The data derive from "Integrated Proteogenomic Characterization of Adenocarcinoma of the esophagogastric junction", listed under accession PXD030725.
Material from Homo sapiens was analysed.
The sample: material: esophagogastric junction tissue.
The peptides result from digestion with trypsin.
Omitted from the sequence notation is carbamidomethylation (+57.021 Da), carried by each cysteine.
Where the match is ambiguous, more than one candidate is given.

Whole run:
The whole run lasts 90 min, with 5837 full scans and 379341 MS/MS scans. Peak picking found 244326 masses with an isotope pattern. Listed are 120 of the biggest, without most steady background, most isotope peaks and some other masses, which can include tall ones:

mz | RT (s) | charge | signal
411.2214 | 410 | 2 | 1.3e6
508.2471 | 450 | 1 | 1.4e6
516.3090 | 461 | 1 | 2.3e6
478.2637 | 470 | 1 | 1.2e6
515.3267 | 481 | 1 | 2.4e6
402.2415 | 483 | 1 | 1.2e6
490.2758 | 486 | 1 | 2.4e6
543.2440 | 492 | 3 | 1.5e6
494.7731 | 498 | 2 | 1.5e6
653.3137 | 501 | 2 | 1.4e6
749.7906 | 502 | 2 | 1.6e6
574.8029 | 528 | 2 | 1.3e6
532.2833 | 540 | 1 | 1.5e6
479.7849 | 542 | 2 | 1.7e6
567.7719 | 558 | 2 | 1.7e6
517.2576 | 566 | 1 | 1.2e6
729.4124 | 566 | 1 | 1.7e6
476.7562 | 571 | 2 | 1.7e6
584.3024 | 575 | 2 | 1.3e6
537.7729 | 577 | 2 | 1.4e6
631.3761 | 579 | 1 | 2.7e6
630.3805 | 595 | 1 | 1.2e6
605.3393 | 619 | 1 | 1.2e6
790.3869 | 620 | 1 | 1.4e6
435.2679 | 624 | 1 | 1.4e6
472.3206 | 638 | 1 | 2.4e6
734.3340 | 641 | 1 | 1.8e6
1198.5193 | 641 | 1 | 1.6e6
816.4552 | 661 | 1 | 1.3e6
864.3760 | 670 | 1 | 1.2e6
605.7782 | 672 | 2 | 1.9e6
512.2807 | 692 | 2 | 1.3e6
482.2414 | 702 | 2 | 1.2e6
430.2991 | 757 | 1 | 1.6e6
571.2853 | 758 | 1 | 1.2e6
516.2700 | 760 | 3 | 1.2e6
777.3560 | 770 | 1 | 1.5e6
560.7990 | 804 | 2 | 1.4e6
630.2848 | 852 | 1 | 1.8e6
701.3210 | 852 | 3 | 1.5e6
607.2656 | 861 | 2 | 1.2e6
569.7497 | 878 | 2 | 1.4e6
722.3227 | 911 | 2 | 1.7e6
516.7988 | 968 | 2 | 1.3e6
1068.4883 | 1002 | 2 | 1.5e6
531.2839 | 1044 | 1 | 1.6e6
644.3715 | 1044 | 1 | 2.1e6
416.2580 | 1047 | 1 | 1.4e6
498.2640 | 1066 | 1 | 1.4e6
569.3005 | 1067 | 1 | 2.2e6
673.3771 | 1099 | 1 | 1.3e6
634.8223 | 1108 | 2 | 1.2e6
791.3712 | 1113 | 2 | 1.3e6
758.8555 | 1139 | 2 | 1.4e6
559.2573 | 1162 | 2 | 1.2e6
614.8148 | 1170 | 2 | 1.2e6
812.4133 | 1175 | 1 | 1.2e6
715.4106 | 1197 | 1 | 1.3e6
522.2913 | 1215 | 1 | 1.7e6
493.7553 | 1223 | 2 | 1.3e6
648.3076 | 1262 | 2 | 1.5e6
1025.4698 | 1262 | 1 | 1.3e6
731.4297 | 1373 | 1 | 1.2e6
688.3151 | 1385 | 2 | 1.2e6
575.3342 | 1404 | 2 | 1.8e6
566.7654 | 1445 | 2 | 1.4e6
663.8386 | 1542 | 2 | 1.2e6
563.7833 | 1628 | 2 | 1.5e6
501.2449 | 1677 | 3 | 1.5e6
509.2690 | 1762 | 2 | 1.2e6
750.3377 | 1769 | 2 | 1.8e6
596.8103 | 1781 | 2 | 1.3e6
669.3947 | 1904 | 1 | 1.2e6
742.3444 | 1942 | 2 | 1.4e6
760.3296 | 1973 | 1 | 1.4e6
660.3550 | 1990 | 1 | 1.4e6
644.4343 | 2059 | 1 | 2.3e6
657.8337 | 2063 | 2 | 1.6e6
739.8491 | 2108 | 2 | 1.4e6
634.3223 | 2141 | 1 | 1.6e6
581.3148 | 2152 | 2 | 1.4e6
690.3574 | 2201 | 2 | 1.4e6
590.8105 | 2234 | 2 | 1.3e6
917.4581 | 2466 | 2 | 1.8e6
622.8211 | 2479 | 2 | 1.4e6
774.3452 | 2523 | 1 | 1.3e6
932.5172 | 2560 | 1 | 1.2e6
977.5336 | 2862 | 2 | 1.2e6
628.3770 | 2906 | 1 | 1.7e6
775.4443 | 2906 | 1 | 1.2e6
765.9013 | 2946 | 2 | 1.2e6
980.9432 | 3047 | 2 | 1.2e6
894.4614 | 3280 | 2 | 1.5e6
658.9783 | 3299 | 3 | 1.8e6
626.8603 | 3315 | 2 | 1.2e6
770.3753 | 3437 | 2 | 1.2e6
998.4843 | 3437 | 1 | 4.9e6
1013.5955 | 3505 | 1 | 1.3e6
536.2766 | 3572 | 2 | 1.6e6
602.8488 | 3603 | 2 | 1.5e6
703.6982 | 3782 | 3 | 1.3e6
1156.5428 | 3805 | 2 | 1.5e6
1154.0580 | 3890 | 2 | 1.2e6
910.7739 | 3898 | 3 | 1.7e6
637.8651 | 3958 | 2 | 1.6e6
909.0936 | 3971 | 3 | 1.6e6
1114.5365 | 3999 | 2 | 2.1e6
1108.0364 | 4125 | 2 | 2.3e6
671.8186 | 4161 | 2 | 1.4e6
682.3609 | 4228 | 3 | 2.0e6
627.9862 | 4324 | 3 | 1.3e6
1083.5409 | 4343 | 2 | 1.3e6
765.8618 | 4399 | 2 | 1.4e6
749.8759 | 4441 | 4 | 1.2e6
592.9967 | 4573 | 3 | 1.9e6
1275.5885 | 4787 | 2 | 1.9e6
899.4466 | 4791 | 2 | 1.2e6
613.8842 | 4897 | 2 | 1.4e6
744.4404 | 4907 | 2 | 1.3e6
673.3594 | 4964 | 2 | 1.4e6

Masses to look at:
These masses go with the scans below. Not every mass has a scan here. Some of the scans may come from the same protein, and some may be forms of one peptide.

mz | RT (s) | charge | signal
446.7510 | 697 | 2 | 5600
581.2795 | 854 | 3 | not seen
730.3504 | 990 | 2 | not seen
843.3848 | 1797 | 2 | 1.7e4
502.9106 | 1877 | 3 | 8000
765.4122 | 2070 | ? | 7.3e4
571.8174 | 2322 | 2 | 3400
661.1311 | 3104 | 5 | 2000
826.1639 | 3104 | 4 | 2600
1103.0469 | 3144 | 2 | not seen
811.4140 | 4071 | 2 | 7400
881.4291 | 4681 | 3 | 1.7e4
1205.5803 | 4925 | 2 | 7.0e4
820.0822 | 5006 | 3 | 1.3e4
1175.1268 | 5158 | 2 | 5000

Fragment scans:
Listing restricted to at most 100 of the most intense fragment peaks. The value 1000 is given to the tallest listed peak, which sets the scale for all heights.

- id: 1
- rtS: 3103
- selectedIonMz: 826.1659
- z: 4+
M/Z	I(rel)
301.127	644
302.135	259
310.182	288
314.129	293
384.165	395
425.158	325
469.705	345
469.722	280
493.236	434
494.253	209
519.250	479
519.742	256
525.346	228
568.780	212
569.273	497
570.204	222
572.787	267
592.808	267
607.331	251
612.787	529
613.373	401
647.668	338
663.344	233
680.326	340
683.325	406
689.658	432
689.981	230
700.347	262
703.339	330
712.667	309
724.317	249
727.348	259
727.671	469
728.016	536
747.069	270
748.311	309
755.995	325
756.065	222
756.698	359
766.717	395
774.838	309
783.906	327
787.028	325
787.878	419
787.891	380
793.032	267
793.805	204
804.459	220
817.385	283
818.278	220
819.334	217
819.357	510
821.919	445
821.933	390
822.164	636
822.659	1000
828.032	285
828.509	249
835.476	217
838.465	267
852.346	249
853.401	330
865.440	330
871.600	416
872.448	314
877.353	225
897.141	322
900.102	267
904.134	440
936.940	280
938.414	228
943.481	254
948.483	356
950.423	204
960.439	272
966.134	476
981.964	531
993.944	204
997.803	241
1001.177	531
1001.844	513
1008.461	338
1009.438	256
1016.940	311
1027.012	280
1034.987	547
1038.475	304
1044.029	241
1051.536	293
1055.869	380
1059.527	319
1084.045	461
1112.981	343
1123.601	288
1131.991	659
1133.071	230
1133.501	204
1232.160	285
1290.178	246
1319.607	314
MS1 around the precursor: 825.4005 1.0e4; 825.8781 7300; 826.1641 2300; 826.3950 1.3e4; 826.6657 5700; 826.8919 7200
Suggested sequence: HYTGHQDVVVLDHAYHGHLSSLIDISPYK [0.99]
Protein: 5-phosphohydroxy-L-lysine phospho-lyase (PHYKPL, Q8IUZ5)
Fragment annotation: b2 at 301.127; y2 at 310.182; b3-H2O at 384.165; b8++ at 469.705; y4 at 494.253; b9++ at 519.250; b10++ at 568.780; b18+++ at 689.658; b6 at 724.317; b19+++ at 727.348; y14++ at 783.906; precursor-NH3++++ at 821.919; precursor-NH3++++ isotope at 822.164; y15++ at 865.440; b16++ at 936.940; b8 at 938.414; y25+++ at 948.483; y27+++ at 1001.177; y18++ at 1027.012; y20++ at 1133.071; y22++ at 1232.160

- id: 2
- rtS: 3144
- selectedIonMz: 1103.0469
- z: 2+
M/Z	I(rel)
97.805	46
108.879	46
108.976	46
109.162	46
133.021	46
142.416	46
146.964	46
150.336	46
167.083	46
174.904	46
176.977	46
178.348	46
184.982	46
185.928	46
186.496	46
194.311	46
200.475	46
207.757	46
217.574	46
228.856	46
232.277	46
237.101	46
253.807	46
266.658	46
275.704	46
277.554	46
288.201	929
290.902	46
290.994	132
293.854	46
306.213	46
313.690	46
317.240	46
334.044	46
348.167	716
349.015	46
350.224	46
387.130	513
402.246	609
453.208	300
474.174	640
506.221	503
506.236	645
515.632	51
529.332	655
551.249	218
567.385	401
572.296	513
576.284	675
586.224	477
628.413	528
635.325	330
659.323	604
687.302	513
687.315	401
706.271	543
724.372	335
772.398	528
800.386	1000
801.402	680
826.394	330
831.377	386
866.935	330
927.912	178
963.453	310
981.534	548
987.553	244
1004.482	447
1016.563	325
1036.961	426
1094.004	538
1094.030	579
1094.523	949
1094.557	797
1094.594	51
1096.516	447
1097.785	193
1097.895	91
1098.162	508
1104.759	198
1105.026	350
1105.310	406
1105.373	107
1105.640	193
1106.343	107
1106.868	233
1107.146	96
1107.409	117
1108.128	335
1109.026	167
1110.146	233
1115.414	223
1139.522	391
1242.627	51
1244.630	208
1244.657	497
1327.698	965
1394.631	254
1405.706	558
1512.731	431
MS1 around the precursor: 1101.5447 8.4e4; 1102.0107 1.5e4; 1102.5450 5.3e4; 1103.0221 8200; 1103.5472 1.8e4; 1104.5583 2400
Suggested sequence: HIDSAYLYNNEEQVGLAIR [0.90]
Protein: Aldo-keto reductase family 1 member C4 (AKR1C4, P17516)
Fragment annotation: y2 at 288.201; b3-H2O at 348.167; b4 at 453.208; b5-H2O at 506.236; y6 at 628.413; b6 at 687.315; a7 at 772.398; b7 at 800.386; b8 at 963.453; precursor-H2O++ at 1094.030; precursor-NH3++ at 1094.523; y11 at 1242.627; y12 at 1405.706

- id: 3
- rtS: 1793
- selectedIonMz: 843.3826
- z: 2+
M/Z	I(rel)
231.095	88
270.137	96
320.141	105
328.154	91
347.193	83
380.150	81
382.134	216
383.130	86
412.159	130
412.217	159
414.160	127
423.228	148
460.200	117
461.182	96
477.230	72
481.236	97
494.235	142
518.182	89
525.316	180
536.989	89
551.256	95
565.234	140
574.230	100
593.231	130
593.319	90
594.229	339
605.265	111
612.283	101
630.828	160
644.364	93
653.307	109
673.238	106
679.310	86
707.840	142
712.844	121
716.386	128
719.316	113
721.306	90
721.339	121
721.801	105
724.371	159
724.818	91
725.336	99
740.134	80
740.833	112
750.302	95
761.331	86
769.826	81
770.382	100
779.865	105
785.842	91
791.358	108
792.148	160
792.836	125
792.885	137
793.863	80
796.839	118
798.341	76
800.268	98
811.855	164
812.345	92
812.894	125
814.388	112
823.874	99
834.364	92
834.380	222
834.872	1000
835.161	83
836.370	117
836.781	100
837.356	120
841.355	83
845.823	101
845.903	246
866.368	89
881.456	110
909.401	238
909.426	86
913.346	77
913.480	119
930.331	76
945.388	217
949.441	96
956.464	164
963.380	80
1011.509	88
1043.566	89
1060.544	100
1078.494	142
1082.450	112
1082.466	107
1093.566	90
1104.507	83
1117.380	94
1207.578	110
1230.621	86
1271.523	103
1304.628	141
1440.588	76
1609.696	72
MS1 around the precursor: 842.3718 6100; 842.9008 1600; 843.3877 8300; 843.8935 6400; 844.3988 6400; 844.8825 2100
Suggested sequence: EDHPNPAMAYANEVK [0.99]
Protein: 5-phosphohydroxy-L-lysine phospho-lyase (PHYKPL, Q8IUZ5)
Fragment annotation: b3 at 382.134; b4-H2O at 461.182; a5 at 565.234; b5 at 593.231; y13-NH3++ at 712.844; y13++ at 721.339; b7 at 761.331; precursor-H2O++ at 834.380; precursor-NH3++ at 834.872; b9-H2O at 945.388; y11 at 1207.578; y12 at 1304.628; b13 at 1440.588

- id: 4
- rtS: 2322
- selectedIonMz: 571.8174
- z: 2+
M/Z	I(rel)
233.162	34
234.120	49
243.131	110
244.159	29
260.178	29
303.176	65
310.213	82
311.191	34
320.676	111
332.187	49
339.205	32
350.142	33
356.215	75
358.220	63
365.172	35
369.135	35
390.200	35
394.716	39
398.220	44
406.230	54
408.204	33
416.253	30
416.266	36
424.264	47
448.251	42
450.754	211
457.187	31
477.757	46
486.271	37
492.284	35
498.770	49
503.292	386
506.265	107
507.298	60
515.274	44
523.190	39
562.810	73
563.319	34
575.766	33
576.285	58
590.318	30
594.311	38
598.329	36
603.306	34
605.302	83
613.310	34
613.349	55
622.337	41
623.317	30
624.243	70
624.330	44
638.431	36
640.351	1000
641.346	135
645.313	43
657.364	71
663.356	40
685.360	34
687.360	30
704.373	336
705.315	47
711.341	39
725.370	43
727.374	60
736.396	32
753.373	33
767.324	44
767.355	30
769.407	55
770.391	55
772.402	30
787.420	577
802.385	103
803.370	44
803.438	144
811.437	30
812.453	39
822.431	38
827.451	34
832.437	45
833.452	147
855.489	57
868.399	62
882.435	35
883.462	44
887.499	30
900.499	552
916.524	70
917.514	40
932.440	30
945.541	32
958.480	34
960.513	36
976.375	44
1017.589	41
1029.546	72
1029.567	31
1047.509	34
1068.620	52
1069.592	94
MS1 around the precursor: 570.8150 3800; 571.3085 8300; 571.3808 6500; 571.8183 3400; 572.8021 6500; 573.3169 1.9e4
Suggested sequence: LELFHSIQR [0.99]
Protein: Islet cell autoantigen 1 (ICA1, Q05084)
Fragment annotation: b2 at 243.131; y2 at 303.176; b5++ at 320.676; b3 at 356.215; int(ELF) at 390.200; int(LFH) at 398.220; y3 at 416.266; y7++ at 450.754; y4-NH3 at 486.271; b4 at 503.292; y8-H2O++ at 506.265; y8++ at 515.274; precursor-H2O++ at 562.810; b5-H2O at 622.337; y5-NH3 at 623.317; b5 at 640.351; b6 at 727.374; y6-H2O at 769.407; y6-NH3 at 770.391; y6 at 787.420; y7-NH3 at 883.462; y7 at 900.499; y8 at 1029.546
Another precursor seems to contribute: GAPLVVICQGK [z=2] - y5 at 605.302; y6 at 704.373; y7 at 803.438; y8 at 916.524

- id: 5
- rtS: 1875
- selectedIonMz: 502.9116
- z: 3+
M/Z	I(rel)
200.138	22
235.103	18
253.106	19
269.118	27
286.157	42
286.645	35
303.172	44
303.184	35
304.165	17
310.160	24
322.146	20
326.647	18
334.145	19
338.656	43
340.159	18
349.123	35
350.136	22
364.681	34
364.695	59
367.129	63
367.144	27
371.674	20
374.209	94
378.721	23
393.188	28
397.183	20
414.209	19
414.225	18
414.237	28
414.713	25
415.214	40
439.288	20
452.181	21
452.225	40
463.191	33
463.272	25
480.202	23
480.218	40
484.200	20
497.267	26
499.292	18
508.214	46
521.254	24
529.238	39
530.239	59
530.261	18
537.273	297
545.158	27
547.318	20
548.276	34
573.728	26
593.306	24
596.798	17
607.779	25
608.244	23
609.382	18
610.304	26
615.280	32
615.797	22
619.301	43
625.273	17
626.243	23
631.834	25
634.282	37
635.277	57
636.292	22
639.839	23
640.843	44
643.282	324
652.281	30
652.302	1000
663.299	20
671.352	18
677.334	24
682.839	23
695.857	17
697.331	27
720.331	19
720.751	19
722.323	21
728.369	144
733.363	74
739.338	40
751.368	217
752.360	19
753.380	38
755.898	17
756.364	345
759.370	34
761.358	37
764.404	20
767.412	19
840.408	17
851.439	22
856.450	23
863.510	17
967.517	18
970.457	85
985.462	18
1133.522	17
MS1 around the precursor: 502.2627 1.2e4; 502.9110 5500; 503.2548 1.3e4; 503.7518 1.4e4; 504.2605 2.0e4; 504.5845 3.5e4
Suggested sequence: YLHDNIVDYAQR [0.99]
Protein: 5-phosphohydroxy-L-lysine phospho-lyase (PHYKPL, Q8IUZ5)
Fragment annotation: y2 at 303.172; b5++ at 322.146; int(DYA) at 350.136; y3 at 374.209; b3 at 414.209; int(LHDN) at 480.218; b4 at 529.238; y4 at 537.273; y10++ at 615.797; b5-H2O at 625.273; y5-H2O at 634.282; y5-NH3 at 635.277; b5 at 643.282; y5 at 652.302; a6 at 728.369; y6-H2O at 733.363; b6-NH3 at 739.338; y6 at 751.368; b6 at 756.364; b8 at 970.457; b9 at 1133.522

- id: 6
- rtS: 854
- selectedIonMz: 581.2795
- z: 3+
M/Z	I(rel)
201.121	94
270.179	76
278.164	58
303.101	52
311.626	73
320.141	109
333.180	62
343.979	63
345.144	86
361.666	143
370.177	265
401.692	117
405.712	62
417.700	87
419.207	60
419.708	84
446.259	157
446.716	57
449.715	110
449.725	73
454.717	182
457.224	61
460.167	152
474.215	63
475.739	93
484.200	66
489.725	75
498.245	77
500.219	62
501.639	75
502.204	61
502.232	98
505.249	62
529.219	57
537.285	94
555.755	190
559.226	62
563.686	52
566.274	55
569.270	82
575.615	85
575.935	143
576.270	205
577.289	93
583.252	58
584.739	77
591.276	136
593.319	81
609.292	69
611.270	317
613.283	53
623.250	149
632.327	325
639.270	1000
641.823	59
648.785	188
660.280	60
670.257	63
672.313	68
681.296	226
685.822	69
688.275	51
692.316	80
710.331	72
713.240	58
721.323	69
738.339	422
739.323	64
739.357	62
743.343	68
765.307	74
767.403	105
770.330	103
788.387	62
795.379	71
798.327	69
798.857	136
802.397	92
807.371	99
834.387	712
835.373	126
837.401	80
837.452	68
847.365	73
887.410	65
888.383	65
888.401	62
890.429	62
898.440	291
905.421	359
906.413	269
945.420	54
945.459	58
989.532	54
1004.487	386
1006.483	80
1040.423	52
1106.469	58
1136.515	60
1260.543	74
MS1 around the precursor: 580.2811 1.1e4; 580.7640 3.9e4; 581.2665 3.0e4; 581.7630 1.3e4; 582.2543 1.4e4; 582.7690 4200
Suggested sequence: KEDEHVVASDADLDAK [0.99]
Protein: Islet cell autoantigen 1 (ICA1, Q05084)
Fragment annotation: y2-NH3 at 201.121; b5-NH3++ at 311.626; b5++ at 320.141; y3 at 333.180; y8++ at 417.700; b7++ at 419.207; y4 at 446.259; y13+++ at 457.224; b4-H2O at 484.200; b9-NH3++ at 489.725; b9++ at 498.245; b10++ at 555.755; precursor-NH3+++ at 575.615; b11++ at 591.276; y6 at 632.327; b5 at 639.270; b12++ at 648.785; b6-NH3 at 721.323; b6 at 738.339; y15-NH3++ at 798.857; y15++ at 807.371; y8 at 834.387; b7 at 837.401; y9-H2O at 887.410; y9-NH3 at 888.401; b8-H2O at 890.429; y9 at 905.421; y10 at 1004.487

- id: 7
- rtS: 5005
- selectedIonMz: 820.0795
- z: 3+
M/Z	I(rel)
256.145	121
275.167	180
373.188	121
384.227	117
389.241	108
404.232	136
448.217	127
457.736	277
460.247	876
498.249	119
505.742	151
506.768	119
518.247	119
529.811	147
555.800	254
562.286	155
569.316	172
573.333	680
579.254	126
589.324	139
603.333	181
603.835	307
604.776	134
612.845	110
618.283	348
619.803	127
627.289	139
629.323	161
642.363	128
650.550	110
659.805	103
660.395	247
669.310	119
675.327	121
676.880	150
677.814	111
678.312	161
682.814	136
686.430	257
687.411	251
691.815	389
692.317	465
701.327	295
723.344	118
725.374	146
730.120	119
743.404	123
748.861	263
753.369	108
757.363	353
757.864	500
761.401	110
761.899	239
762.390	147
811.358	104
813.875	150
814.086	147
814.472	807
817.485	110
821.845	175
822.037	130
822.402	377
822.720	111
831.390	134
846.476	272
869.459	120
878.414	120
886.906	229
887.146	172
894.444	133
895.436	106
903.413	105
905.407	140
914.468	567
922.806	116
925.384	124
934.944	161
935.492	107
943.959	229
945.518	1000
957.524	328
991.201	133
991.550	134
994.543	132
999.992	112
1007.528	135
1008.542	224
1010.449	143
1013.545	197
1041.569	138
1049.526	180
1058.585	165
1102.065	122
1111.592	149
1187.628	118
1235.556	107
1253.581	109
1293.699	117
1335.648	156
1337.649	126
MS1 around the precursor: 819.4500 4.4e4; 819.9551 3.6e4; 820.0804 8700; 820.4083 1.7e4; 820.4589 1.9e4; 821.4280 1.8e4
Suggested sequence: EQLQDHATSVGSFLMQLLGQQK [0.90]
Protein: 5-phosphohydroxy-L-lysine phospho-lyase (PHYKPL, Q8IUZ5)
Fragment annotation: y2 at 275.167; int(LMQ) at 373.188; y4 at 460.247; y9++ at 529.811; y5 at 573.333; y10++ at 603.333; b12-H2O++ at 618.283; b12++ at 627.289; y6 at 686.430; b13-H2O++ at 691.815; b13-NH3++ at 692.317; b14-NH3++ at 748.861; b14++ at 757.363; b14++ isotope at 757.864; b15-H2O++ at 813.875; precursor-H2O+++ at 814.086; y7 at 814.472; b16-NH3++ at 878.414; b16++ at 886.906; b8-H2O at 905.407; y17-NH3++ at 914.468; b17-NH3++ at 934.944; y8 at 945.518; b18++ at 999.992; b9 at 1010.449; y9-NH3 at 1041.569; y9 at 1058.585; b12-H2O at 1235.556; b12 at 1253.581
Another precursor seems to contribute: GHMLADVVAIIGTQDIVFGEVDR [z=3] - b9 at 894.444; b10 at 1007.528; y9 at 1049.526; y12 at 1335.648

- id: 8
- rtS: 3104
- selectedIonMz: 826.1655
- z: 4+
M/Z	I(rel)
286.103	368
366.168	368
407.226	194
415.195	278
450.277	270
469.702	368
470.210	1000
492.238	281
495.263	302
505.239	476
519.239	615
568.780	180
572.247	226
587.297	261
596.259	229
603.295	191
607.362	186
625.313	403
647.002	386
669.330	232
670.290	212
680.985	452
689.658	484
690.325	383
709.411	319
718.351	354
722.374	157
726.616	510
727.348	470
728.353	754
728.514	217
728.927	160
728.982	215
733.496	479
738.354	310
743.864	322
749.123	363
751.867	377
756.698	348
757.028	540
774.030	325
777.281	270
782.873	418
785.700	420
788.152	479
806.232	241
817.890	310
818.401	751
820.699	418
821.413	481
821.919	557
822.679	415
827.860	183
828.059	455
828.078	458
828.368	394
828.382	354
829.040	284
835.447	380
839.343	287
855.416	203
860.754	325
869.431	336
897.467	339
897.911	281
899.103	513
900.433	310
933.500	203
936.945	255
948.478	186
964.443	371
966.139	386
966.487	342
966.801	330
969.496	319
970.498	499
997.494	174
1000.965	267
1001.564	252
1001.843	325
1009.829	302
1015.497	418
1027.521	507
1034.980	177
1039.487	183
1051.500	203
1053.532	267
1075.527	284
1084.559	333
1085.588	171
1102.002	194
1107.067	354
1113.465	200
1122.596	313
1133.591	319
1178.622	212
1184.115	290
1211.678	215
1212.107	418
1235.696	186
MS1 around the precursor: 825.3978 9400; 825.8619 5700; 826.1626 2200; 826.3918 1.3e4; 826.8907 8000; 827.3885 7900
The same precursor as scan 1 and at about the same time. Recurring here: scan 1's b8++, b9++, b10++, b16++, b18+++, b19+++ and y25+++.
Suggested sequence: HYTGHQDVVVLDHAYHGHLSSLIDISPYK [0.99]
Protein: 5-phosphohydroxy-L-lysine phospho-lyase (PHYKPL, Q8IUZ5)
Fragment annotation: y3 at 407.226; b8++ at 469.702; b9++ at 519.239; b10++ at 568.780; b5 at 596.259; b11++ at 625.313; b18+++ at 689.658; y6 at 722.374; b19+++ at 727.348; precursor-NH3++++ at 821.919; y7 at 835.447; b7 at 839.343; b23+++ at 860.754; b24+++ at 899.103; b16++ at 936.945; y25+++ at 948.478; y17++ at 969.496; y10 at 1122.596; y11 at 1235.696

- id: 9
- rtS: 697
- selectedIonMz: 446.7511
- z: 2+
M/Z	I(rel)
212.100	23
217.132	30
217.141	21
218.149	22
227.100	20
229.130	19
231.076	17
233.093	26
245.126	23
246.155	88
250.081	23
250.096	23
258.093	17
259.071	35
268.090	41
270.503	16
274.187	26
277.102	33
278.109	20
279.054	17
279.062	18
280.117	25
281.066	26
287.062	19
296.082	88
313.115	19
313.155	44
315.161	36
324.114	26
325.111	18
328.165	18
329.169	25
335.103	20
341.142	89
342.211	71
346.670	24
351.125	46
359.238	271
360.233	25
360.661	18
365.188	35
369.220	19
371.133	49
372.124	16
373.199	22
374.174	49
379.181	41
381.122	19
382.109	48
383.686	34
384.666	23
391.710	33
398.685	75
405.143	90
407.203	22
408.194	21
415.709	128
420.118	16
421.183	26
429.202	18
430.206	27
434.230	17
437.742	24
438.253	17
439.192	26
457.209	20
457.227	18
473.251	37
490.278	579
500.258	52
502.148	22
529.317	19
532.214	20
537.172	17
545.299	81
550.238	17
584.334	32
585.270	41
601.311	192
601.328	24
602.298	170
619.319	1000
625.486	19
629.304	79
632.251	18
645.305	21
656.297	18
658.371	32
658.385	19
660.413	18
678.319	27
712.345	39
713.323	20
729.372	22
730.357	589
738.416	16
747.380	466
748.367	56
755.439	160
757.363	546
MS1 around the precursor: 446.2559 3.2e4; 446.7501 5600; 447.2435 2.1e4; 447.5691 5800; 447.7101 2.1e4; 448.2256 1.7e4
Suggested sequence: HPIVGDVR [0.85]; or another sequence or form [0.15]
Protein: 5-phosphohydroxy-L-lysine phospho-lyase (PHYKPL, Q8IUZ5)
Fragment annotation: y2 at 274.187; y7-H2O++ at 369.220; y4-NH3 at 429.202; precursor-H2O++ at 437.742; y5 at 545.299; b6-H2O at 601.311; b6 at 619.319; y6 at 658.385; y7-NH3 at 738.416; y7 at 755.439
Another precursor seems to contribute: M(+15.99)QEMIAR [z=2] - y2 at 246.155; y3 at 359.238; b3 at 405.143; y4 at 490.278; y6 at 747.380

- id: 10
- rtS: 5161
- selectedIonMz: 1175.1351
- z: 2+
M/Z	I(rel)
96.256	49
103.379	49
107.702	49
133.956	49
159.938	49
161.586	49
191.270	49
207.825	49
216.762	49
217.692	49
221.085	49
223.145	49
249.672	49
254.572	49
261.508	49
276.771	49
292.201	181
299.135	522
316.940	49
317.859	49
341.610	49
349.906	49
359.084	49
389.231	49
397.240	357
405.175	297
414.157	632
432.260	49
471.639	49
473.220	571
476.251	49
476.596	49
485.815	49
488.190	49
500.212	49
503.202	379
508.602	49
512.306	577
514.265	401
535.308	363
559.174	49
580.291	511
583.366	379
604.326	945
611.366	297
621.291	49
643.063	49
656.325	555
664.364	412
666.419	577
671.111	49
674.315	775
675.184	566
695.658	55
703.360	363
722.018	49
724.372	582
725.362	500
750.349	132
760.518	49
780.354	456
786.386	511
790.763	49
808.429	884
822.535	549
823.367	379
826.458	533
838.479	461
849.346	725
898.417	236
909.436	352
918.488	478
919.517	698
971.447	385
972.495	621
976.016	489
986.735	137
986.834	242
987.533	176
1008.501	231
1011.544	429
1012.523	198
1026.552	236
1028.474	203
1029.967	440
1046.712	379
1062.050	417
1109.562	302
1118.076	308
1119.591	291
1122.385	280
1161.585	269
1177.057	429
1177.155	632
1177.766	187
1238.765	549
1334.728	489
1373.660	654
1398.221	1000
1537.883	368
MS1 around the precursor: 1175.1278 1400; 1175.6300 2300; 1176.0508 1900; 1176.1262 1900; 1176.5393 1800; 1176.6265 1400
Suggested sequence: LWVDPNSPVLLEDPVLCALAK [0.90]
Protein: Aldo-keto reductase family 1 member C4 (AKR1C4, P17516)
Fragment annotation: b4 at 514.265; b6 at 725.362; b8 at 909.436; y17++ at 918.488; y18++ at 976.016; b9 at 1008.501; y20-H2O++ at 1109.562; y14 at 1537.883

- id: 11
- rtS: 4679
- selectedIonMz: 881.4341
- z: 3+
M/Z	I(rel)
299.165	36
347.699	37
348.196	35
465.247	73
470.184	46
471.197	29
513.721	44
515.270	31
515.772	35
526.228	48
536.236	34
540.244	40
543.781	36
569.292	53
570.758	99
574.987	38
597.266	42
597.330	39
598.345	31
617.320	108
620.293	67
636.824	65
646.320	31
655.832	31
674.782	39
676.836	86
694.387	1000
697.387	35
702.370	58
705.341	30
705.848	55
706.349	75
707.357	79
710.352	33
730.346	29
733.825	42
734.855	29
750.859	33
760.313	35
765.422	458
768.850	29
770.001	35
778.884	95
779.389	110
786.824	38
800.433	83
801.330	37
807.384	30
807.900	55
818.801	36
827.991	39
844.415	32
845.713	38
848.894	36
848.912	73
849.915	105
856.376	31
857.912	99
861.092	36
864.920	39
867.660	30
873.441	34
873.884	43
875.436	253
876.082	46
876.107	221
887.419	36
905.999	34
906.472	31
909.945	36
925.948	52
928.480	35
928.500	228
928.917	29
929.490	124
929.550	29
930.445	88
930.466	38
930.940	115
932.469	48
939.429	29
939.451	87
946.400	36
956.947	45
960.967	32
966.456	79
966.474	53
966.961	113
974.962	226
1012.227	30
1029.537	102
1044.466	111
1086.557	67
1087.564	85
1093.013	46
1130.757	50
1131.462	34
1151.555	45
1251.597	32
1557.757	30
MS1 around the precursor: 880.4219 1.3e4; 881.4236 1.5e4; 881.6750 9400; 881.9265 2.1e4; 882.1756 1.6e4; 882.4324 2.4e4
Suggested sequence: VELNDGHFMPVLGFGTYAPPEVPR [0.90]
Protein: Aldo-keto reductase family 1 member C4 (AKR1C4, P17516)
Fragment annotation: y6++ at 347.699; b9-NH3++ at 513.721; y9++ at 515.270; y9++ isotope at 515.772; y10++ at 543.781; b10++ at 570.758; y5 at 597.330; y11++ at 617.320; b11++ at 620.293; y12-H2O++ at 636.824; b12++ at 676.836; y6 at 694.387; y13++ at 702.370; b13++ at 705.341; y7 at 765.422; b14++ at 778.884; b14++ isotope at 779.389; y15++ at 800.433; b15++ at 807.384; b16-H2O++ at 848.912; b16++ at 857.912; precursor-H2O+++ at 875.436; y8 at 928.480; b17-H2O++ at 930.445; y17-H2O++ at 930.466; b17-NH3++ at 930.940; b17++ at 939.451; b18-NH3++ at 966.456; b18-NH3++ isotope at 966.961; b18++ at 974.962; y9 at 1029.537; y10 at 1086.557; y10 isotope at 1087.564

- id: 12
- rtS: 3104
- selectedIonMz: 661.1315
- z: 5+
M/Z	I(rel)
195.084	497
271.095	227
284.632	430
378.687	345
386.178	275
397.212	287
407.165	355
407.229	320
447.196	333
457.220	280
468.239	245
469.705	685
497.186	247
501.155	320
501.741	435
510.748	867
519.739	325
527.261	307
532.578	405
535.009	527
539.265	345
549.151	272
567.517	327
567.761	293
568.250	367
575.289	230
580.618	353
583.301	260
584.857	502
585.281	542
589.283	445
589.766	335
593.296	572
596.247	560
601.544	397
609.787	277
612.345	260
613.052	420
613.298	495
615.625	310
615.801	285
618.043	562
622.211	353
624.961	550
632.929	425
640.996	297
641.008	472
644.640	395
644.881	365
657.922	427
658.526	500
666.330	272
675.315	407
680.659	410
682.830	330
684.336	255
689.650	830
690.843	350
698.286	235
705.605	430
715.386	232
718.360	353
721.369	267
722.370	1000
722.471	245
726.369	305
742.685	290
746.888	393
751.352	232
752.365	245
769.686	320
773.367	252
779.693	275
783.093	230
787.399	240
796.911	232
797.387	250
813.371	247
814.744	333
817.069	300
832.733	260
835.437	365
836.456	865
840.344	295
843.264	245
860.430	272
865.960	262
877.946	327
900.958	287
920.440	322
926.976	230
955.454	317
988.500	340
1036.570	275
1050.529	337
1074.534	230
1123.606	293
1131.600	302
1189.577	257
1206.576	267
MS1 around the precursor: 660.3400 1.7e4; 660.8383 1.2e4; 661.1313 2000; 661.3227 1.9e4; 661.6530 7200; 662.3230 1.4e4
The same neutral mass as scan 8, in a different charge state and at about the same time. Shared peaks include scan 8's b5, b8++, b18+++, y3, y6 and y7.
Suggested sequence: HYTGHQDVVVLDHAYHGHLSSLIDISPYK [0.90]
Protein: 5-phosphohydroxy-L-lysine phospho-lyase (PHYKPL, Q8IUZ5)
Fragment annotation: y3 at 407.229; b8++ at 469.705; b5 at 596.247; b16+++ at 624.961; b12++ at 682.830; b18+++ at 689.650; y13++ at 715.386; y6 at 722.370; b13++ at 751.352; y7 at 835.437; y16++ at 900.958; y19-H2O++ at 1074.534

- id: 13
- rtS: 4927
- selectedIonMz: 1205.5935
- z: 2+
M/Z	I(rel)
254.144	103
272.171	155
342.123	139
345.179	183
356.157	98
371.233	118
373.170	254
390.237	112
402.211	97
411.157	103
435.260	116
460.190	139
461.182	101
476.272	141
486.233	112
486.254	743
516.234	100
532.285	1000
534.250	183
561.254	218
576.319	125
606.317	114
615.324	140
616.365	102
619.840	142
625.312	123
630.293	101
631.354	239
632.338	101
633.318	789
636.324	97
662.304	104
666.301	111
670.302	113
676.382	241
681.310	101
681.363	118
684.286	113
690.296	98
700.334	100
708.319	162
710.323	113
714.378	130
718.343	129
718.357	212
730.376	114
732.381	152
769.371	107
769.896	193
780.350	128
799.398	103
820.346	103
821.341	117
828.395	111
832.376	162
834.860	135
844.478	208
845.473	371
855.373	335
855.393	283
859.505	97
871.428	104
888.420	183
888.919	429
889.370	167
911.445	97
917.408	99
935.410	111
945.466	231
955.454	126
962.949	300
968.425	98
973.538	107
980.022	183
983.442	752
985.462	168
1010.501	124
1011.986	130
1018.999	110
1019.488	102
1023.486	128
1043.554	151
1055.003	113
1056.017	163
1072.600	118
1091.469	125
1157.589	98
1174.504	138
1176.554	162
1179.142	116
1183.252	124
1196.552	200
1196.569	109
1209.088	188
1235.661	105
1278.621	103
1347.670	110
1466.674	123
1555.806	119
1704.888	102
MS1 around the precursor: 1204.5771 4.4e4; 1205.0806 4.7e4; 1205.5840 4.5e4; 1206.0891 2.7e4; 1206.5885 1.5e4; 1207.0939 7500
Suggested sequence: LWCTFFQPQMVQPALESSLK [0.90]
Protein: Aldo-keto reductase family 1 member C4 (AKR1C4, P17516)
Fragment annotation: a2 at 272.171; b4 at 561.254; y6 at 676.382; b5-H2O at 690.296; b5 at 708.319; y13++ at 714.378; y14-NH3++ at 769.896; y8 at 844.478; b6 at 855.393; a7 at 955.454; b7 at 983.442; y18++ at 1056.017; y14 at 1555.806
Another precursor seems to contribute: DVSALFPDVVNCMQTDNLELK [z=2] - b4 at 373.170; b5 at 486.254; y5 at 616.365; b7 at 730.376; b11 at 1157.589

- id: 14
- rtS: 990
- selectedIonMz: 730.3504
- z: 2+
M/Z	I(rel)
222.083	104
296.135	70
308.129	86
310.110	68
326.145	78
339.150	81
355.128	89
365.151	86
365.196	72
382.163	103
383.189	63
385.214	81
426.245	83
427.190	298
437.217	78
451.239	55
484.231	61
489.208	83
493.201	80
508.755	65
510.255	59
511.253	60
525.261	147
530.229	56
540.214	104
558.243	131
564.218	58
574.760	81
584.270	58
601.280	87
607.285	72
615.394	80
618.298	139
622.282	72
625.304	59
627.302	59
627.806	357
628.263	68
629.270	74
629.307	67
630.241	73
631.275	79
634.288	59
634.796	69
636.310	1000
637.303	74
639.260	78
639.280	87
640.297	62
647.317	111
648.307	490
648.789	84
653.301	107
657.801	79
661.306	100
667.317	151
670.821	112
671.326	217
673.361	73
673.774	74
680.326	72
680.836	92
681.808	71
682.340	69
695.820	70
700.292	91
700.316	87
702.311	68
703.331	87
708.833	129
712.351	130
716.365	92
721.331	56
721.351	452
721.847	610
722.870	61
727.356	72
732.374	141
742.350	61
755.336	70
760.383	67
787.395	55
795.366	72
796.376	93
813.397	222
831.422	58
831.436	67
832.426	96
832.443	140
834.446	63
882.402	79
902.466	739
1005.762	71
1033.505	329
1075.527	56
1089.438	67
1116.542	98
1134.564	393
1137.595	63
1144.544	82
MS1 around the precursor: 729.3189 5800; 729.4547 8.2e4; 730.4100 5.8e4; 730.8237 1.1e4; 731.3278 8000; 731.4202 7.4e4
Suggested sequence: TSHTMAAIHESFK [0.99]
Protein: Islet cell autoantigen 1 (ICA1, Q05084)
Fragment annotation: b3-H2O at 308.129; b3 at 326.145; b4 at 427.190; y9-NH3++ at 508.755; y4 at 510.255; b5-H2O at 540.214; b5 at 558.243; b11-H2O++ at 574.760; y11-H2O++ at 627.302; y11-NH3++ at 627.806; b6 at 629.270; y5-H2O at 629.307; y11++ at 636.310; y5 at 647.317; b12-H2O++ at 648.307; y12-H2O++ at 670.821; y12-NH3++ at 671.326; b7 at 700.316; precursor-H2O++ at 721.351; precursor-NH3++ at 721.847; b8-H2O at 795.366; b8 at 813.397; y7 at 831.436; y8 at 902.466; y9 at 1033.505; y10-H2O at 1116.542; y10 at 1134.564

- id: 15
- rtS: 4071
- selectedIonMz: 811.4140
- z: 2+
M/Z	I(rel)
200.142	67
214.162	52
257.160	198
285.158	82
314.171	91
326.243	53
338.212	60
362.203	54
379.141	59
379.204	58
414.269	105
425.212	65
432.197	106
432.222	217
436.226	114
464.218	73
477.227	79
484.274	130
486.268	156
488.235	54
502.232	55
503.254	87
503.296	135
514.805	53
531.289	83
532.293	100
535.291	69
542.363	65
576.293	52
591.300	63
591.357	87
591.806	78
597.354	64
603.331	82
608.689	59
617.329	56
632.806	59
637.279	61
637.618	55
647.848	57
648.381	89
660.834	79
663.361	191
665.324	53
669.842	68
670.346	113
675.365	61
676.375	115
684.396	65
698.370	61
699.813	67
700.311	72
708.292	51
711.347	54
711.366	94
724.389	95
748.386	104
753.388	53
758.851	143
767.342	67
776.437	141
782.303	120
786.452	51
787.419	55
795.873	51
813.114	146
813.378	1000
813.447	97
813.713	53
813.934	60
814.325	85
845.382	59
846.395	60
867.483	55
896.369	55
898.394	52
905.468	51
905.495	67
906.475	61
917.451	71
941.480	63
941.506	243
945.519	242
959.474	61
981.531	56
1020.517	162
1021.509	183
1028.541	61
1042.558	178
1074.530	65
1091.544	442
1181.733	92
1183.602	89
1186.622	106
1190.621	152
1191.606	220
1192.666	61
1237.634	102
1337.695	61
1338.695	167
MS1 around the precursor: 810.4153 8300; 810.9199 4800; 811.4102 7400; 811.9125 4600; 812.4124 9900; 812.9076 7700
Suggested sequence: AGGVFVADEIQVGFGR [0.99]
Protein: 5-phosphohydroxy-L-lysine phospho-lyase (PHYKPL, Q8IUZ5)
Fragment annotation: a4 at 257.160; b4 at 285.158; y3 at 379.204; b5 at 432.222; y4 at 436.226; a6 at 503.296; b6 at 531.289; y5 at 535.291; y12-NH3++ at 660.834; y6 at 663.361; y7 at 776.437; b9 at 846.395; y8 at 905.495; b10-H2O at 941.480; b10 at 959.474; y9 at 1020.517; y10-NH3 at 1074.530; y10 at 1091.544; b12 at 1186.622; y11 at 1190.621; y12 at 1337.695

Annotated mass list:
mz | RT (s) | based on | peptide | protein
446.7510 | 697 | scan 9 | HPIVGDVR | PHYKPL
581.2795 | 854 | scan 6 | KEDEHVVASDADLDAK | ICA1
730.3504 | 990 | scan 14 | TSHTMAAIHESFK | ICA1
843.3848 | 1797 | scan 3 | EDHPNPAMAYANEVK | PHYKPL
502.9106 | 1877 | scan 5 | YLHDNIVDYAQR | PHYKPL
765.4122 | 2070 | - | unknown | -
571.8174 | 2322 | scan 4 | LELFHSIQR | ICA1
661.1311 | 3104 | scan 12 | HYTGHQDVVVLDHAYHGHLSSLIDISPYK | PHYKPL
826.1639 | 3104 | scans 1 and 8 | HYTGHQDVVVLDHAYHGHLSSLIDISPYK | PHYKPL
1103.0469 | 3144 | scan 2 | HIDSAYLYNNEEQVGLAIR | AKR1C4
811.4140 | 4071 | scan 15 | AGGVFVADEIQVGFGR | PHYKPL
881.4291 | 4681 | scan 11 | VELNDGHFMPVLGFGTYAPPEVPR | AKR1C4
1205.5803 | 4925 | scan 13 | LWCTFFQPQMVQPALESSLK | AKR1C4
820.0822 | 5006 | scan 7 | EQLQDHATSVGSFLMQLLGQQK | PHYKPL
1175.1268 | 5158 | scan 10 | LWVDPNSPVLLEDPVLCALAK | AKR1C4

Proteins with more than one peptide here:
- Scans 1, 3, 5, 7, 8, 9, 12 and 15: 6 peptides of 5-phosphohydroxy-L-lysine phospho-lyase (PHYKPL, Q8IUZ5). These scans cover residues 84-95, 126-154, 180-194, 239-254, 330-351 and 354-361 of its 450 residues.
- Scans 2, 10, 11 and 13: 4 peptides of Aldo-keto reductase family 1 member C4 (AKR1C4, P17516). These scans cover residues 8-31, 48-66, 85-104 and 226-246 of its 323 residues.
- Scans 4, 6 and 14: 3 peptides of Islet cell autoantigen 1 (ICA1, Q05084). These scans cover residues 44-68 and 245-257 of its 483 residues.